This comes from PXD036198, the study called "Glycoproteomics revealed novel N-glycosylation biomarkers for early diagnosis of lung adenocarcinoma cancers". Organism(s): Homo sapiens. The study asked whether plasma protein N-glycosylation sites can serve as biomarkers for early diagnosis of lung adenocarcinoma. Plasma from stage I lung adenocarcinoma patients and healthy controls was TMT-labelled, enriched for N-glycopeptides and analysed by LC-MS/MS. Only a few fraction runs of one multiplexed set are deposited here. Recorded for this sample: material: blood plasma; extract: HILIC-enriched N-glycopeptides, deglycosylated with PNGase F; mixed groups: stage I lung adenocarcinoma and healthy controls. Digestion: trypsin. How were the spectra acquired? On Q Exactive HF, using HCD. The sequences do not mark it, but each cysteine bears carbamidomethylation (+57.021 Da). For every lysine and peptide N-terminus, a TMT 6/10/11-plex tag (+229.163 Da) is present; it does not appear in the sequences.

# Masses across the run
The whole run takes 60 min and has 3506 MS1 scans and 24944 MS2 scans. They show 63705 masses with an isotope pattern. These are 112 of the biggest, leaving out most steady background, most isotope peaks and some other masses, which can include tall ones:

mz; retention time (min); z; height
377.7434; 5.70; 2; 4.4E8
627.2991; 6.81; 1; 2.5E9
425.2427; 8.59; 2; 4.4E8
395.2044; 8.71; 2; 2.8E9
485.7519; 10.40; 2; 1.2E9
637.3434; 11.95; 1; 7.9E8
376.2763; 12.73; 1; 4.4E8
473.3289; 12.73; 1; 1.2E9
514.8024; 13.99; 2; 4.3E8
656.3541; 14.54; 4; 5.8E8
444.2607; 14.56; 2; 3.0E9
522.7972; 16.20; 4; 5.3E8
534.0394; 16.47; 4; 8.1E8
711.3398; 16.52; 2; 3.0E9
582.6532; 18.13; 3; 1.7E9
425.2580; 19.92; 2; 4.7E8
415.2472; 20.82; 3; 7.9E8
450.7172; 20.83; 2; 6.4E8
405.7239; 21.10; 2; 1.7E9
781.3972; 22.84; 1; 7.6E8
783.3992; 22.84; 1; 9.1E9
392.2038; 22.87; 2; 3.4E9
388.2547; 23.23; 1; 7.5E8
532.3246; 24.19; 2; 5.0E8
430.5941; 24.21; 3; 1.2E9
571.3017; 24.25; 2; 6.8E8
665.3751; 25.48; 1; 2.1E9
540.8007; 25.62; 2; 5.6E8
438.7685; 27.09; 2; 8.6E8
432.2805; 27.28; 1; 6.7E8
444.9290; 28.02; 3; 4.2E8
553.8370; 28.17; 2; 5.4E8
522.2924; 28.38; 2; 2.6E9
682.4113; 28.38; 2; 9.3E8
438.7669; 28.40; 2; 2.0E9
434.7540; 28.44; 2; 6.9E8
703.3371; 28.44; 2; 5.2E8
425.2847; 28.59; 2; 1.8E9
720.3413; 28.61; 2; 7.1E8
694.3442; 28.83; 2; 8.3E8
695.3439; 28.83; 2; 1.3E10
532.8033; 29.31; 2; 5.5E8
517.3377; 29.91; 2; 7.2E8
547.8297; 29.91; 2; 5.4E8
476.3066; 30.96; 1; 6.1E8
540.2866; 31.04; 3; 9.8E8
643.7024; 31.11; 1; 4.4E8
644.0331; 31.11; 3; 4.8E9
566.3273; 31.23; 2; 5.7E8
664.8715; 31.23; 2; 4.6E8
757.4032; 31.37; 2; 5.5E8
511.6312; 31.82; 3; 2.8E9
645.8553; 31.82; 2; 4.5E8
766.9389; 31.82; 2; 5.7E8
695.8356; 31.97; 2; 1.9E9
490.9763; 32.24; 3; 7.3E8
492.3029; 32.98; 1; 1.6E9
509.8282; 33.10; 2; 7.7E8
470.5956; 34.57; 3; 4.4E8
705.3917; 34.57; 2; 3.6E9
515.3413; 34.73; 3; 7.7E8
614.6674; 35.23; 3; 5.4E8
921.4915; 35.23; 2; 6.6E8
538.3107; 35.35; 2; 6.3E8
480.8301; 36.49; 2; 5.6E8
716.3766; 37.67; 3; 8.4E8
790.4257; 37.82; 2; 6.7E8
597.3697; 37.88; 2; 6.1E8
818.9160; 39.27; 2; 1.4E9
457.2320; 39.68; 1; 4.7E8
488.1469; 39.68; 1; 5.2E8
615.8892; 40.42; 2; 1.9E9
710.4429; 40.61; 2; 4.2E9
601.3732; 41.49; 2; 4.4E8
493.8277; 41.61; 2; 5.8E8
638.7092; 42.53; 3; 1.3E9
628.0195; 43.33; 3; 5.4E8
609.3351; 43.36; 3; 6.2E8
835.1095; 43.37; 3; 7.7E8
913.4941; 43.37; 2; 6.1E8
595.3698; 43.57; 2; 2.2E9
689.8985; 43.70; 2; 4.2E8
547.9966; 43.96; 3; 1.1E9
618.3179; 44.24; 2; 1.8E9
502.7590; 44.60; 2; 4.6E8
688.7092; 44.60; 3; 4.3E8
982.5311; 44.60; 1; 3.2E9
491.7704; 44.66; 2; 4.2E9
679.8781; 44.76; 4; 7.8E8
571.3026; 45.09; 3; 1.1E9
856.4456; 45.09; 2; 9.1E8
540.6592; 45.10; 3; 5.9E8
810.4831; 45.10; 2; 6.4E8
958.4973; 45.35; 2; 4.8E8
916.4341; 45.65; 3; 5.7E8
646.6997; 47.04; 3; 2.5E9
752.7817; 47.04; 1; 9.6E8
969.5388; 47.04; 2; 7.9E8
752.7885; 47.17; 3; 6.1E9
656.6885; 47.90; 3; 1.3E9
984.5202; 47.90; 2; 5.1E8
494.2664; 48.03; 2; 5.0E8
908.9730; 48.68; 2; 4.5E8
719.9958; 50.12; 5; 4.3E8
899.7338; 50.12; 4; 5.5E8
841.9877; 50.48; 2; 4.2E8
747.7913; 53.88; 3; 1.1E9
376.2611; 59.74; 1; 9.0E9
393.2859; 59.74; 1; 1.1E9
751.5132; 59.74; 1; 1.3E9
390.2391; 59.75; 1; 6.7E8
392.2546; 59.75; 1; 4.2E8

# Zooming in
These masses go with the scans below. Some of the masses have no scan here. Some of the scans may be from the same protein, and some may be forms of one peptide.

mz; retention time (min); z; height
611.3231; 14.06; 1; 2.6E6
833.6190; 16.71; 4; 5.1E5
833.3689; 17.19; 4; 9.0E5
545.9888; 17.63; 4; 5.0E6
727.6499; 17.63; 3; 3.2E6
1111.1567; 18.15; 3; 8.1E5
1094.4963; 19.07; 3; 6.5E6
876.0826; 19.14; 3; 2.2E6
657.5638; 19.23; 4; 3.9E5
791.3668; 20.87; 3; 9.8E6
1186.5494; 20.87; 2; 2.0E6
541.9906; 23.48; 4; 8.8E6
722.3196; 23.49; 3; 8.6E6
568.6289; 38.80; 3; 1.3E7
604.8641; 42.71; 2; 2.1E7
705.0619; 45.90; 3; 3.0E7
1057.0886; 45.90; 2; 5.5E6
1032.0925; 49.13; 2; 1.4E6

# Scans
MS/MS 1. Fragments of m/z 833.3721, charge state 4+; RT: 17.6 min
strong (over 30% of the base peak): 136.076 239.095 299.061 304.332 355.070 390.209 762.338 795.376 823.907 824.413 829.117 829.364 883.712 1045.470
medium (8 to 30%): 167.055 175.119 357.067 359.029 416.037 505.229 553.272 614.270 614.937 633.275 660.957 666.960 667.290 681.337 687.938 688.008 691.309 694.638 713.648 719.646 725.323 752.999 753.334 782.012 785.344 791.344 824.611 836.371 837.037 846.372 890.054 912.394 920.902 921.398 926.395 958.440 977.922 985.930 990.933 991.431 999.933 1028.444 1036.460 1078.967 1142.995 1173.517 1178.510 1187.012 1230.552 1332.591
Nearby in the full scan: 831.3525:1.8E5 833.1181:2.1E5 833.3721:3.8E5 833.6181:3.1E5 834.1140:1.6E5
Candidate: CDNCRRPGGEPSPEGTTGQSYNQYSQR - probable, 90%
From: Fibronectin (FN1, P02751)
Marked peaks: y1 +R 175.12, y3 +SQ 390.21, y4 +Y 553.27, y5 +Q 681.34, y6 +N 795.38, y7 +Y 958.44, y8 +S 1045.47, y9 +Q 1173.52, y10 +G 1230.55, b2 +CD 505.23, y8-NH3 1028.44, b16-H2O++ 991.43, b20-NH3++ 1178.51, precursor-NH3++++ 829.12, Y immonium 136.08, precursor-NH3++++ iso1 829.36

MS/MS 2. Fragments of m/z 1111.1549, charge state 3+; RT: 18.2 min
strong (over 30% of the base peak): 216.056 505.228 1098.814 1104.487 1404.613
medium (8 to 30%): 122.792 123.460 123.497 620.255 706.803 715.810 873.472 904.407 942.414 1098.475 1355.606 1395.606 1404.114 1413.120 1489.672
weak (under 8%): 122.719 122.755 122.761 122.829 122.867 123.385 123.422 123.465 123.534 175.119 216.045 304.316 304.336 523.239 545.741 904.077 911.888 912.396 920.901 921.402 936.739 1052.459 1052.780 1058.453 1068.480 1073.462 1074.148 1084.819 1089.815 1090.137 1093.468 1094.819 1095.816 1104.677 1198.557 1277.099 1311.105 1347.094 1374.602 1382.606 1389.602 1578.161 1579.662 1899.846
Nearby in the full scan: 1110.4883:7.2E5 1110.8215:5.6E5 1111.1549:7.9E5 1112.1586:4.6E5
Candidate: CDN(+0.98)CRRPGGEPSPEGTTGQSYNQYSQR - uncertain, 60%
From: Fibronectin (FN1, P02751), if the peptide is right
Marked peaks: y1 +R 175.12, y8++ 523.24, y13 1489.67, y22++ 1198.56, b2 +CD 505.23, b3 +N(+0.98) 620.26, b15 1899.85

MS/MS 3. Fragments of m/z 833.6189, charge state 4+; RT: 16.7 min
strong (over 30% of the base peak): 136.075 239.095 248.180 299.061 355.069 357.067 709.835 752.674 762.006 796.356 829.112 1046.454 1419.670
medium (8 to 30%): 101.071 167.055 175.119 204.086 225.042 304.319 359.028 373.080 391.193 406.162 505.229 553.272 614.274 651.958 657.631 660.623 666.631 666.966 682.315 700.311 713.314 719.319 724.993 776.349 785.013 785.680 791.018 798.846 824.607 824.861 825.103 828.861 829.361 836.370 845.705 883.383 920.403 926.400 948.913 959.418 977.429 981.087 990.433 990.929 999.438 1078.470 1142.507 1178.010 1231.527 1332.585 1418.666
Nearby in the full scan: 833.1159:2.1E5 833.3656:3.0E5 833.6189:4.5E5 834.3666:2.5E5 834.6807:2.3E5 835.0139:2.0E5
Compared with scan 1, this peptide measures about 0.99 Da heavier. Recurring here: scan 1's b2, y1 and y4. Moved by the same mass: scan 1's y5 to 682.32, y6 to 796.36, y7 to 959.42, y8 to 1046.45, y10 to 1231.53.
Candidate: CDNCRRPGGEPSPEGTTGQSYNQ(+0.98)YSQR - favoured, 65%; else CDNCRRPGGEPSPEGTTGQSYNQYSQ(+0.98)R - outside chance, 20%
The peaks do not settle the modification site.
From: Fibronectin (FN1, P02751)
Marked peaks (first sequence): y1 +R 175.12, y4 +YSQ 553.27, y5 +Q(+0.98) 682.32, y6 +N 796.36, y7 +Y 959.42, y8 +S 1046.45, y10 +GQ 1231.53, y11 +T 1332.59, b2 +CD 505.23, b20-H2O++ 1178.01, precursor-H2O++++ 829.11, precursor-NH3++++ 829.36, Q immonium 101.07, Y immonium 136.08

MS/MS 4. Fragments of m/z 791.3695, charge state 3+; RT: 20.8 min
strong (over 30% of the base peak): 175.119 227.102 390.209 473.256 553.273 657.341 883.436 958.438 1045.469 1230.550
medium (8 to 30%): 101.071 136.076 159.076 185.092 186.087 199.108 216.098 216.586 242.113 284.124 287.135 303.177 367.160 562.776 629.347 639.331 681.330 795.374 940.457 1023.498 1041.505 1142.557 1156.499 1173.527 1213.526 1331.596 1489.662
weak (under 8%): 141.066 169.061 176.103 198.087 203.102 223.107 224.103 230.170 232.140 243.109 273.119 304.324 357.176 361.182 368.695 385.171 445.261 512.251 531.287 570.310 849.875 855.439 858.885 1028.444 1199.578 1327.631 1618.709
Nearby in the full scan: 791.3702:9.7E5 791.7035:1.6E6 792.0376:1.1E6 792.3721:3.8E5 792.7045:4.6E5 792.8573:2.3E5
Compared with scan 1, the neutral mass is about 958.37 Da lighter. Recurring here: that scan's y3, y4, y5, y6, y7, y8, y9 and y10.
Candidate: GGEPSPEGTTGQSYNQYSQR - secure, 99%
From: Fibronectin (FN1, P02751)
Marked peaks: y1 +R 175.12, y2 +Q 303.18, y3 +S 390.21, y4 +Y 553.27, y5 +Q 681.33, y6 +N 795.37, y7 +Y 958.44, y8 +S 1045.47, y9 +Q 1173.53, y10 +G 1230.55, y11 +T 1331.60, y13 +GT 1489.66, y14 +E 1618.71, b3 +GGE 473.26, b4 +P 570.31, b5 +S 657.34, b7 +PE 883.44, b8 +G 940.46, b9 +T 1041.51, b10 +T 1142.56, b11 +G 1199.58, b12 +Q 1327.63, y8-NH3 1028.44, y9-NH3 1156.50, y10-NH3 1213.53, y15-NH3++ 849.88, b5-H2O 639.33, b9-H2O 1023.50, a3 445.26, a5 629.35, a7 855.44, internal GT-H2O 141.07, internal GT 159.08, internal PS 185.09, internal GQ 186.09, internal QS-H2O 198.09, internal EP-CO 199.11, internal TT 203.10, internal QS 216.10, internal EP 227.10, internal NQ 243.11, internal GQS 273.12, internal GEP 284.12, internal TGQ 287.14, internal PEGT 385.17, Q immonium 101.07, Y immonium 136.08, intact tag 230.17

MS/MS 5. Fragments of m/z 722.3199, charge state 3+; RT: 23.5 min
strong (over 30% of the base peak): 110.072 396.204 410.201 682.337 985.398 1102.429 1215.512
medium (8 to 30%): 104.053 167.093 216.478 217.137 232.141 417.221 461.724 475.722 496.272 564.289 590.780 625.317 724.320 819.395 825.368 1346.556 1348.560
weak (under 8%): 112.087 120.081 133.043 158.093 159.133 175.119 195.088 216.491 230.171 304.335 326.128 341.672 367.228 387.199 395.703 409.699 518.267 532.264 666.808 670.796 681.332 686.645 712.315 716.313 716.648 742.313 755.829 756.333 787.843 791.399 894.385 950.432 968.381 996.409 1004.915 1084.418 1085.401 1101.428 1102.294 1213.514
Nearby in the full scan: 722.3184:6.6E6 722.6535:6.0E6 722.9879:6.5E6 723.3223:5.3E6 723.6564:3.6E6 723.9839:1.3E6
Candidate: HEEGHMLN(+0.98)CTCFGQGR selected as M+2 - probable, 90%
From: Fibronectin (FN1, P02751)
Marked peaks: y1 +R 175.12, y2 +G 232.14, y4 +GQ 417.22, y5 +F 564.29, y6 +C 724.32, y7 +T 825.37, y8 +C 985.40, y10 +LN(+0.98) 1213.51, b1 +H 367.23, b2 +E 496.27, b3 +E 625.32, b4 +G 682.34, b4++ 341.67, b5 +H 819.40, b5++ 410.20, b6 +M 950.43, b6++ 475.72, b7++ +L 532.26, y1-NH3 158.09, a5 791.40, internal GH-CO 167.09, internal GH 195.09, internal GHM 326.13, M immonium 104.05, H immonium 110.07, R-NH3 immonium 112.09, F immonium 120.08, C(cam) immonium 133.04, intact tag 230.17

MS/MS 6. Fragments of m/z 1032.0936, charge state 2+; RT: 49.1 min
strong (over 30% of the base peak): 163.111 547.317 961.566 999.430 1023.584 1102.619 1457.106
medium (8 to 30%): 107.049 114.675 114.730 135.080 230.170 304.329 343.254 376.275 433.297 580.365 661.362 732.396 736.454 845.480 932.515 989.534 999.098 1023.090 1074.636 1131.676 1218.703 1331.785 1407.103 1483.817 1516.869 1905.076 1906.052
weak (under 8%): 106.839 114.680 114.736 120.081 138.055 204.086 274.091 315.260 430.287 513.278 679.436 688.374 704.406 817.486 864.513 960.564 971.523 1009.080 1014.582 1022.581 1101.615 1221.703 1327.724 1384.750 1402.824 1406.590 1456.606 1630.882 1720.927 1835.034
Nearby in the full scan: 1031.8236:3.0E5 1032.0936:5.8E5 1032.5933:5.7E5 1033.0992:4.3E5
Candidate: LSN(+0.98)NALSGLPQGVFGK selected as M+2 - uncertain, 60%; else LSNN(+0.98)ALSGLPQGVFGK selected as M+2 - outside chance, 20%; else LSNNALSGLPQGVFGK selected as M+3 - outside chance, 5%
The 1 Da shift has two readings: isotope or deamidation.
From: Carboxypeptidase N subunit 2 (CPN2, P22792)
Marked peaks (first sequence): y1 +K 376.28, y2 +G 433.30, y3 +F 580.37, y4 +V 679.44, y5 +G 736.45, y6 +Q 864.51, y7 +P 961.57, y9 +GL 1131.68, y10 +S 1218.70, y11 +L 1331.79, y12 +A 1402.82, y13 +N 1516.87, b1 +L 343.25, b2 +S 430.29, a1 315.26, precursor-NH3++ 1022.58, F immonium 120.08, intact tag 230.17, precursor-NH3++ iso1 1023.09, precursor-NH3++ iso2 1023.58

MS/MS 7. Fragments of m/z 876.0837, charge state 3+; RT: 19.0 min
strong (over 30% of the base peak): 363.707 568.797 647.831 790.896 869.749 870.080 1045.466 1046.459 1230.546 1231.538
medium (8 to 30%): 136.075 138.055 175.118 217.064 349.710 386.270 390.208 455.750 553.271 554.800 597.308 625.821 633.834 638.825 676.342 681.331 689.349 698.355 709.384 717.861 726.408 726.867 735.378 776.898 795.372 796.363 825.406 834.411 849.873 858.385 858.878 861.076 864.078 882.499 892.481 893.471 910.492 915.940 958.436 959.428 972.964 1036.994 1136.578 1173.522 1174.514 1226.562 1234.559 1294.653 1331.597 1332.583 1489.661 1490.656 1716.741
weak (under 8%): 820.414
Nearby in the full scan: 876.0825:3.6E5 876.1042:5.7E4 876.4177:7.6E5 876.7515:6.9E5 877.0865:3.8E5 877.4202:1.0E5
Candidate: RPGGEPSPEGTTGQSYNQYSQR selected as M+1 - probable, 90%
From: Fibronectin (FN1, P02751)
Marked peaks: y1 +R 175.12, y3 +SQ 390.21, y4 +Y 553.27, y5 +Q 681.33, y6 +N 795.37, y7 +Y 958.44, y8 +S 1045.47, y9 +Q 1173.52, y10 +G 1230.55, y11 +T 1331.60, y13 +GT 1489.66, y15++ +PE 858.39, b1 +R 386.27, b5 726.41, b5++ 363.71, b7 +PS 910.49, b7++ 455.75, b9 +PE 1136.58, b9++ 568.80, b10++ +G 597.31, b11 +T 1294.65, b11++ 647.83, b12++ +T 698.36, b13++ +G 726.87, b14++ +Q 790.90, b15++ +S 834.41, b16++ +Y 915.94, b17++ +N 972.96, b18++ +Q 1036.99, y15-NH3++ 849.87, b5-NH3 709.38, b7-H2O 892.48, b7-NH3 893.47, b11-H2O++ 638.83, b12-H2O++ 689.35, b13-H2O++ 717.86, b15-H2O++ 825.41, a7 882.50, precursor-H2O+++ 869.75, precursor-NH3+++ 870.08, Y immonium 136.08, y13 iso1 1490.66

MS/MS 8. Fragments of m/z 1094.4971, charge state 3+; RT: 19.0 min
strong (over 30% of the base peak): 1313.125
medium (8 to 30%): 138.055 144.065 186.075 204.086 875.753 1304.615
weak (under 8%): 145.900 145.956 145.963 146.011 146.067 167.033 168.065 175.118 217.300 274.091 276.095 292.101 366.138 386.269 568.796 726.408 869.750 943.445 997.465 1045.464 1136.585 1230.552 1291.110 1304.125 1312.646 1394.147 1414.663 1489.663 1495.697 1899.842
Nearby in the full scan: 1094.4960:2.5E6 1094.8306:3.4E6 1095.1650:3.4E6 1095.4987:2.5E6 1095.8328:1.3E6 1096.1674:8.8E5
Candidate: no peptide assigned

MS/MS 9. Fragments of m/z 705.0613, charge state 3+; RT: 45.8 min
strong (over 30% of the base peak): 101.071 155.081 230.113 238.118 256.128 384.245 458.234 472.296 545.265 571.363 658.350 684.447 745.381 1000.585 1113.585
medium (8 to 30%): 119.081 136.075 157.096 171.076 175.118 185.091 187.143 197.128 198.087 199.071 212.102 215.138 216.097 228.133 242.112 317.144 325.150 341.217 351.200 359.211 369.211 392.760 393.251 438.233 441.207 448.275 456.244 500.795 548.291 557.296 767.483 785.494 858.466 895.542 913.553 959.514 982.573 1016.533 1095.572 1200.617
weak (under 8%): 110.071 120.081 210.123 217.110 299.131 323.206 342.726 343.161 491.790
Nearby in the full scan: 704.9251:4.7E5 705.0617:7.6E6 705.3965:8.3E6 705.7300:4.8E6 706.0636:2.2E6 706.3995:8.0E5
Candidate: EIVLTQSPGTLSLSPGER - secure, 99%
From: Immunoglobulin kappa variable 3-20 (IGKV3-20, P01619)
Marked peaks: y1 +R 175.12, y4 +PGE 458.23, y5 +S 545.27, y6 +L 658.35, y7 +S 745.38, y8 +L 858.47, y9 +T 959.51, y10 +G 1016.53, y11 +P 1113.59, y11++ 557.30, y12 +S 1200.62, b1 +E 359.21, b2 +I 472.30, b3 +V 571.36, b4 +L 684.45, b5 +T 785.49, b6 +Q 913.55, b7 +S 1000.59, y4-NH3 441.21, y11-H2O 1095.57, y11-H2O++ 548.29, b5-H2O 767.48, b6-H2O 895.54, b7-H2O 982.57, internal PG 155.08, internal SP-CO 157.10, internal SP 185.09, internal LT-CO 187.14, internal LT-H2O 197.13, internal QS-H2O 198.09, internal TQ-H2O 212.10, internal LT 215.14, internal QS 216.10, internal TQ 230.11, internal PGT-H2O 238.12, internal SPG 242.11, internal PGT 256.13, internal TQS-H2O 299.13, internal TQS 317.14, internal SPGT 343.16, internal PGTL 369.21, internal PGTLS 456.24, Q immonium 101.07

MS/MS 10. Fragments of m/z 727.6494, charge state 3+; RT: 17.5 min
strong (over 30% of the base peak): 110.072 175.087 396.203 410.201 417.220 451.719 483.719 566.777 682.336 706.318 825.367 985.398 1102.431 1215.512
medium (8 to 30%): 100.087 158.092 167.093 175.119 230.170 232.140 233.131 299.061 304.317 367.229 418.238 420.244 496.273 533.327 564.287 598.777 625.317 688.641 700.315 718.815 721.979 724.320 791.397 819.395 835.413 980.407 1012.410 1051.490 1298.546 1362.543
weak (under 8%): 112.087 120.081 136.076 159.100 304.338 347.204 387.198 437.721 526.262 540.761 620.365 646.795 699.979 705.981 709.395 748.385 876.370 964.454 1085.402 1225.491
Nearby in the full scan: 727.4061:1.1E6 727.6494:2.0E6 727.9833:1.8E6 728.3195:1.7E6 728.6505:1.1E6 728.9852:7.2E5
Candidate: HEEGHM(+15.99)LN(+0.98)CTCFGQGR selected as M+2 - probable, 85%
From: Fibronectin (FN1, P02751)
Marked peaks: y1 +R 175.12, y2 +G 232.14, y4 +GQ 417.22, y5 +F 564.29, y6 +C 724.32, y7 +T 825.37, y8 +C 985.40, b1 +H 367.23, b2 +E 496.27, b3 +E 625.32, b4 +G 682.34, b5 +H 819.40, b5++ 410.20, b6++ +M(+15.99) 483.72, y1-NH3 158.09, a5 791.40, H immonium 110.07, R-NH3 immonium 112.09, F immonium 120.08, intact tag 230.17

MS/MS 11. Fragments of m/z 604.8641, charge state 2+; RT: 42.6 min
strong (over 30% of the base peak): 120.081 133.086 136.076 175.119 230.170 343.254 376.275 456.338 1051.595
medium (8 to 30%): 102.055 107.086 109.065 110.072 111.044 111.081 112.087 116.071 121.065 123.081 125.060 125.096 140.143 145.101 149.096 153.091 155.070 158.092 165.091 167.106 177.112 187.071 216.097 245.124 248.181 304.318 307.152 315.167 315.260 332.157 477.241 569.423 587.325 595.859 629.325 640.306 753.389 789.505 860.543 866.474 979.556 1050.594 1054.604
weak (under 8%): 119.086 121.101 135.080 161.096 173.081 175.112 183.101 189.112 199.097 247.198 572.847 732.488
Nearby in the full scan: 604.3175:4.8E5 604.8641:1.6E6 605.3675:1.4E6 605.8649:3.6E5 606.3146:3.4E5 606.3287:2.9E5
Candidate: LLIYGASSR - secure, 99%
From: Immunoglobulin kappa variable 3-20 (IGKV3-20, P01619)
Marked peaks: y1 +R 175.12, y5 477.24, y6 +Y 640.31, y7 +I 753.39, y8 +L 866.47, b1 +L 343.25, b2 +L 456.34, b3 +I 569.42, b4 +Y 732.49, b5 +G 789.51, b6 +A 860.54, y1-NH3 158.09, y2-NH3 245.12, y3-NH3 332.16, a1 315.26, precursor-H2O++ 595.86, internal GAS 216.10, R-NH3 immonium 112.09, Y immonium 136.08, intact tag 230.17

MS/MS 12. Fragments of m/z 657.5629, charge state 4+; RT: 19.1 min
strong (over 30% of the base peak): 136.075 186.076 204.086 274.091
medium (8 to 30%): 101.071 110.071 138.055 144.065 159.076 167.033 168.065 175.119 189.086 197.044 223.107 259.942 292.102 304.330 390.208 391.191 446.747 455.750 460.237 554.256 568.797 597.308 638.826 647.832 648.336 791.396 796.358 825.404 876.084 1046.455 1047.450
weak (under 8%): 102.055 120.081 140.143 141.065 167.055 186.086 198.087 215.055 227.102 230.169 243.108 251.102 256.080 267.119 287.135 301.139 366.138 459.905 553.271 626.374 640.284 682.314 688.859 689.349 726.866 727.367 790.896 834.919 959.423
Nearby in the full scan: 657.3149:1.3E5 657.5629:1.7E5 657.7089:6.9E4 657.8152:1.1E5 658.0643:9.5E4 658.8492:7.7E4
Candidate: RPGGEPSPEGTTGQSYNQYSQ(+0.98)R selected as M+1 - probable, 90%
From: Fibronectin (FN1, P02751)
Marked peaks: y1 +R 175.12, y3 +SQ(+0.98) 391.19, y4 +Y 554.26, y5 +Q 682.31, y6 +N 796.36, y7 +Y 959.42, y8 +S 1046.46, b7++ 455.75, b9++ +PE 568.80, b10++ +G 597.31, b11++ +T 647.83, b13++ +TG 726.87, b14++ +Q 790.90, y2-NH3 287.14, b7-H2O++ 446.75, b11-H2O++ 638.83, b12-H2O++ 689.35, b15-H2O++ 825.40, precursor+++ 876.08, Q immonium 101.07, E immonium 102.06, Y immonium 136.08, intact tag 230.17, b11++ iso1 648.34, b13++ iso1 727.37, b14++ iso1 791.40, y8 iso1 1047.45

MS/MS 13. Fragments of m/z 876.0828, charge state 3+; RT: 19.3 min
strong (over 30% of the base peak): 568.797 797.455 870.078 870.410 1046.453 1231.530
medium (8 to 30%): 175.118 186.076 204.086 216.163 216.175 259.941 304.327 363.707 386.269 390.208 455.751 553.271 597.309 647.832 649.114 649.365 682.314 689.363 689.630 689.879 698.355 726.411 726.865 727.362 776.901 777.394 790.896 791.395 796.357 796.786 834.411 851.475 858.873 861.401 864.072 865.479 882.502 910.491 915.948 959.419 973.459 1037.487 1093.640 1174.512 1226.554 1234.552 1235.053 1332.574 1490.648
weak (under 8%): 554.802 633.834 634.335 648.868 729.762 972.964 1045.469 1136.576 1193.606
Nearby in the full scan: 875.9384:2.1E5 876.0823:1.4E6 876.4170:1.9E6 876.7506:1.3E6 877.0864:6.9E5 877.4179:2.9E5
Relative to scan 4, the neutral mass is about 254.14 Da heavier. The peaks in common include that scan's y1, y3 and y4.
Candidate: RPGGEPSPEGTTGQSYNQ(+0.98)YSQR - secure, 98%
From: Fibronectin (FN1, P02751)
Marked peaks: y1 +R 175.12, y3 +SQ 390.21, y4 +Y 553.27, y5 +Q(+0.98) 682.31, y6 +N 796.36, y7 +Y 959.42, y8 +S 1046.45, y9 +Q 1174.51, y10 +G 1231.53, y11 +T 1332.57, y13 +GT 1490.65, y15++ +PE 858.87, b1 +R 386.27, b5 726.41, b5++ 363.71, b7 +PS 910.49, b7++ 455.75, b9 +PE 1136.58, b9++ 568.80, b10 +G 1193.61, b10++ 597.31, b11++ +T 647.83, b12++ +T 698.36, b13++ +G 726.87, b14++ +Q 790.90, b15++ +S 834.41, b16++ +Y 915.95, b17++ +N 972.96, b18++ +Q(+0.98) 1037.49, b21++ +YSQ 1226.55, a7 882.50, precursor-H2O+++ 870.08, precursor-NH3+++ 870.41, b13++ iso1 727.36, b14++ iso1 791.40, b17++ iso1 973.46

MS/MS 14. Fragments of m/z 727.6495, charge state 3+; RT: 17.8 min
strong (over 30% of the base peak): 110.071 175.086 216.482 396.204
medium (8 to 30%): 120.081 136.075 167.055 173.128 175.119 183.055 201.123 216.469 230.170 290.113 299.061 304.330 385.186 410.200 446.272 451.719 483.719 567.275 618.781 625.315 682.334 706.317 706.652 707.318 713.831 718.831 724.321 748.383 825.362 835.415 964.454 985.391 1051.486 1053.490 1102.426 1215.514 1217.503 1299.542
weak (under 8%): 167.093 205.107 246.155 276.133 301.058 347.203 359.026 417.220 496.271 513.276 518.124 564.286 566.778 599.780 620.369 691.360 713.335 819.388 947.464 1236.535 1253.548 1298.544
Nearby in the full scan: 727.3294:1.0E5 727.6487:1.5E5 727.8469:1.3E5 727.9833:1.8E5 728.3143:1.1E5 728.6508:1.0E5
Candidate: HEEGHM(+15.99)LN(+0.98)CTCFGQGR selected as M+2 - probable, 85%
From: Fibronectin (FN1, P02751)
Marked peaks: y1 +R 175.12, y4 +GQG 417.22, y5 +F 564.29, y6 +C 724.32, y7 +T 825.36, y8 +C 985.39, b2 +HE 496.27, b3 +E 625.32, b4 +G 682.33, b5 +H 819.39, b5++ 410.20, b6++ +M(+15.99) 483.72, H immonium 110.07, F immonium 120.08, intact tag 230.17

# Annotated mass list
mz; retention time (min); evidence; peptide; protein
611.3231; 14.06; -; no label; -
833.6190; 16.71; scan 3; CDNCRRPGGEPSPEGTTGQSYNQ(+0.98)YSQR (site uncertain); FN1
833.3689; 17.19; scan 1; CDNCRRPGGEPSPEGTTGQSYNQYSQR; FN1
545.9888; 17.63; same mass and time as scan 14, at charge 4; HEEGHM(+15.99)LN(+0.98)CTCFGQGR selected as M+2; FN1
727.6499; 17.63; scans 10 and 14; HEEGHM(+15.99)LN(+0.98)CTCFGQGR selected as M+2; FN1
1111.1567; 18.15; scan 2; CDN(+0.98)CRRPGGEPSPEGTTGQSYNQYSQR (uncertain); FN1, if the peptide is right
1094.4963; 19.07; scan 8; no label; -
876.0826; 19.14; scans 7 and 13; RPGGEPSPEGTTGQSYNQ(+0.98)YSQR; FN1
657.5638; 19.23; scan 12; RPGGEPSPEGTTGQSYNQYSQ(+0.98)R selected as M+1; FN1
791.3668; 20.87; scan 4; GGEPSPEGTTGQSYNQYSQR; FN1
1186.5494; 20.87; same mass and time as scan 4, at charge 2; GGEPSPEGTTGQSYNQYSQR; FN1
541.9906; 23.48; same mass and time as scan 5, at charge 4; HEEGHMLN(+0.98)CTCFGQGR selected as M+2; FN1
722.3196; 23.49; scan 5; HEEGHMLN(+0.98)CTCFGQGR selected as M+2; FN1
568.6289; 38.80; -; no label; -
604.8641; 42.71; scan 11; LLIYGASSR; IGKV3-20
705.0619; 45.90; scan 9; EIVLTQSPGTLSLSPGER; IGKV3-20
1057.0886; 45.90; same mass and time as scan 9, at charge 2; EIVLTQSPGTLSLSPGER; IGKV3-20
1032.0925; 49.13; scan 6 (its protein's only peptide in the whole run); LSN(+0.98)NALSGLPQGVFGK selected as M+2 (uncertain); CPN2 (rests on one peptide)

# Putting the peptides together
- Scans 1, 3, 4, 5, 7, 10, 12, 13 and 14: 4 peptides of Fibronectin (FN1, P02751). These scans cover residues 535-550 and 2421-2447 of its 2477 residues. Scan 2 may belong here too.
- Scans 9 and 11: 2 peptides of Immunoglobulin kappa variable 3-20 (IGKV3-20, P01619). These scans cover residues 21-38 and 67-75 of its 116 residues.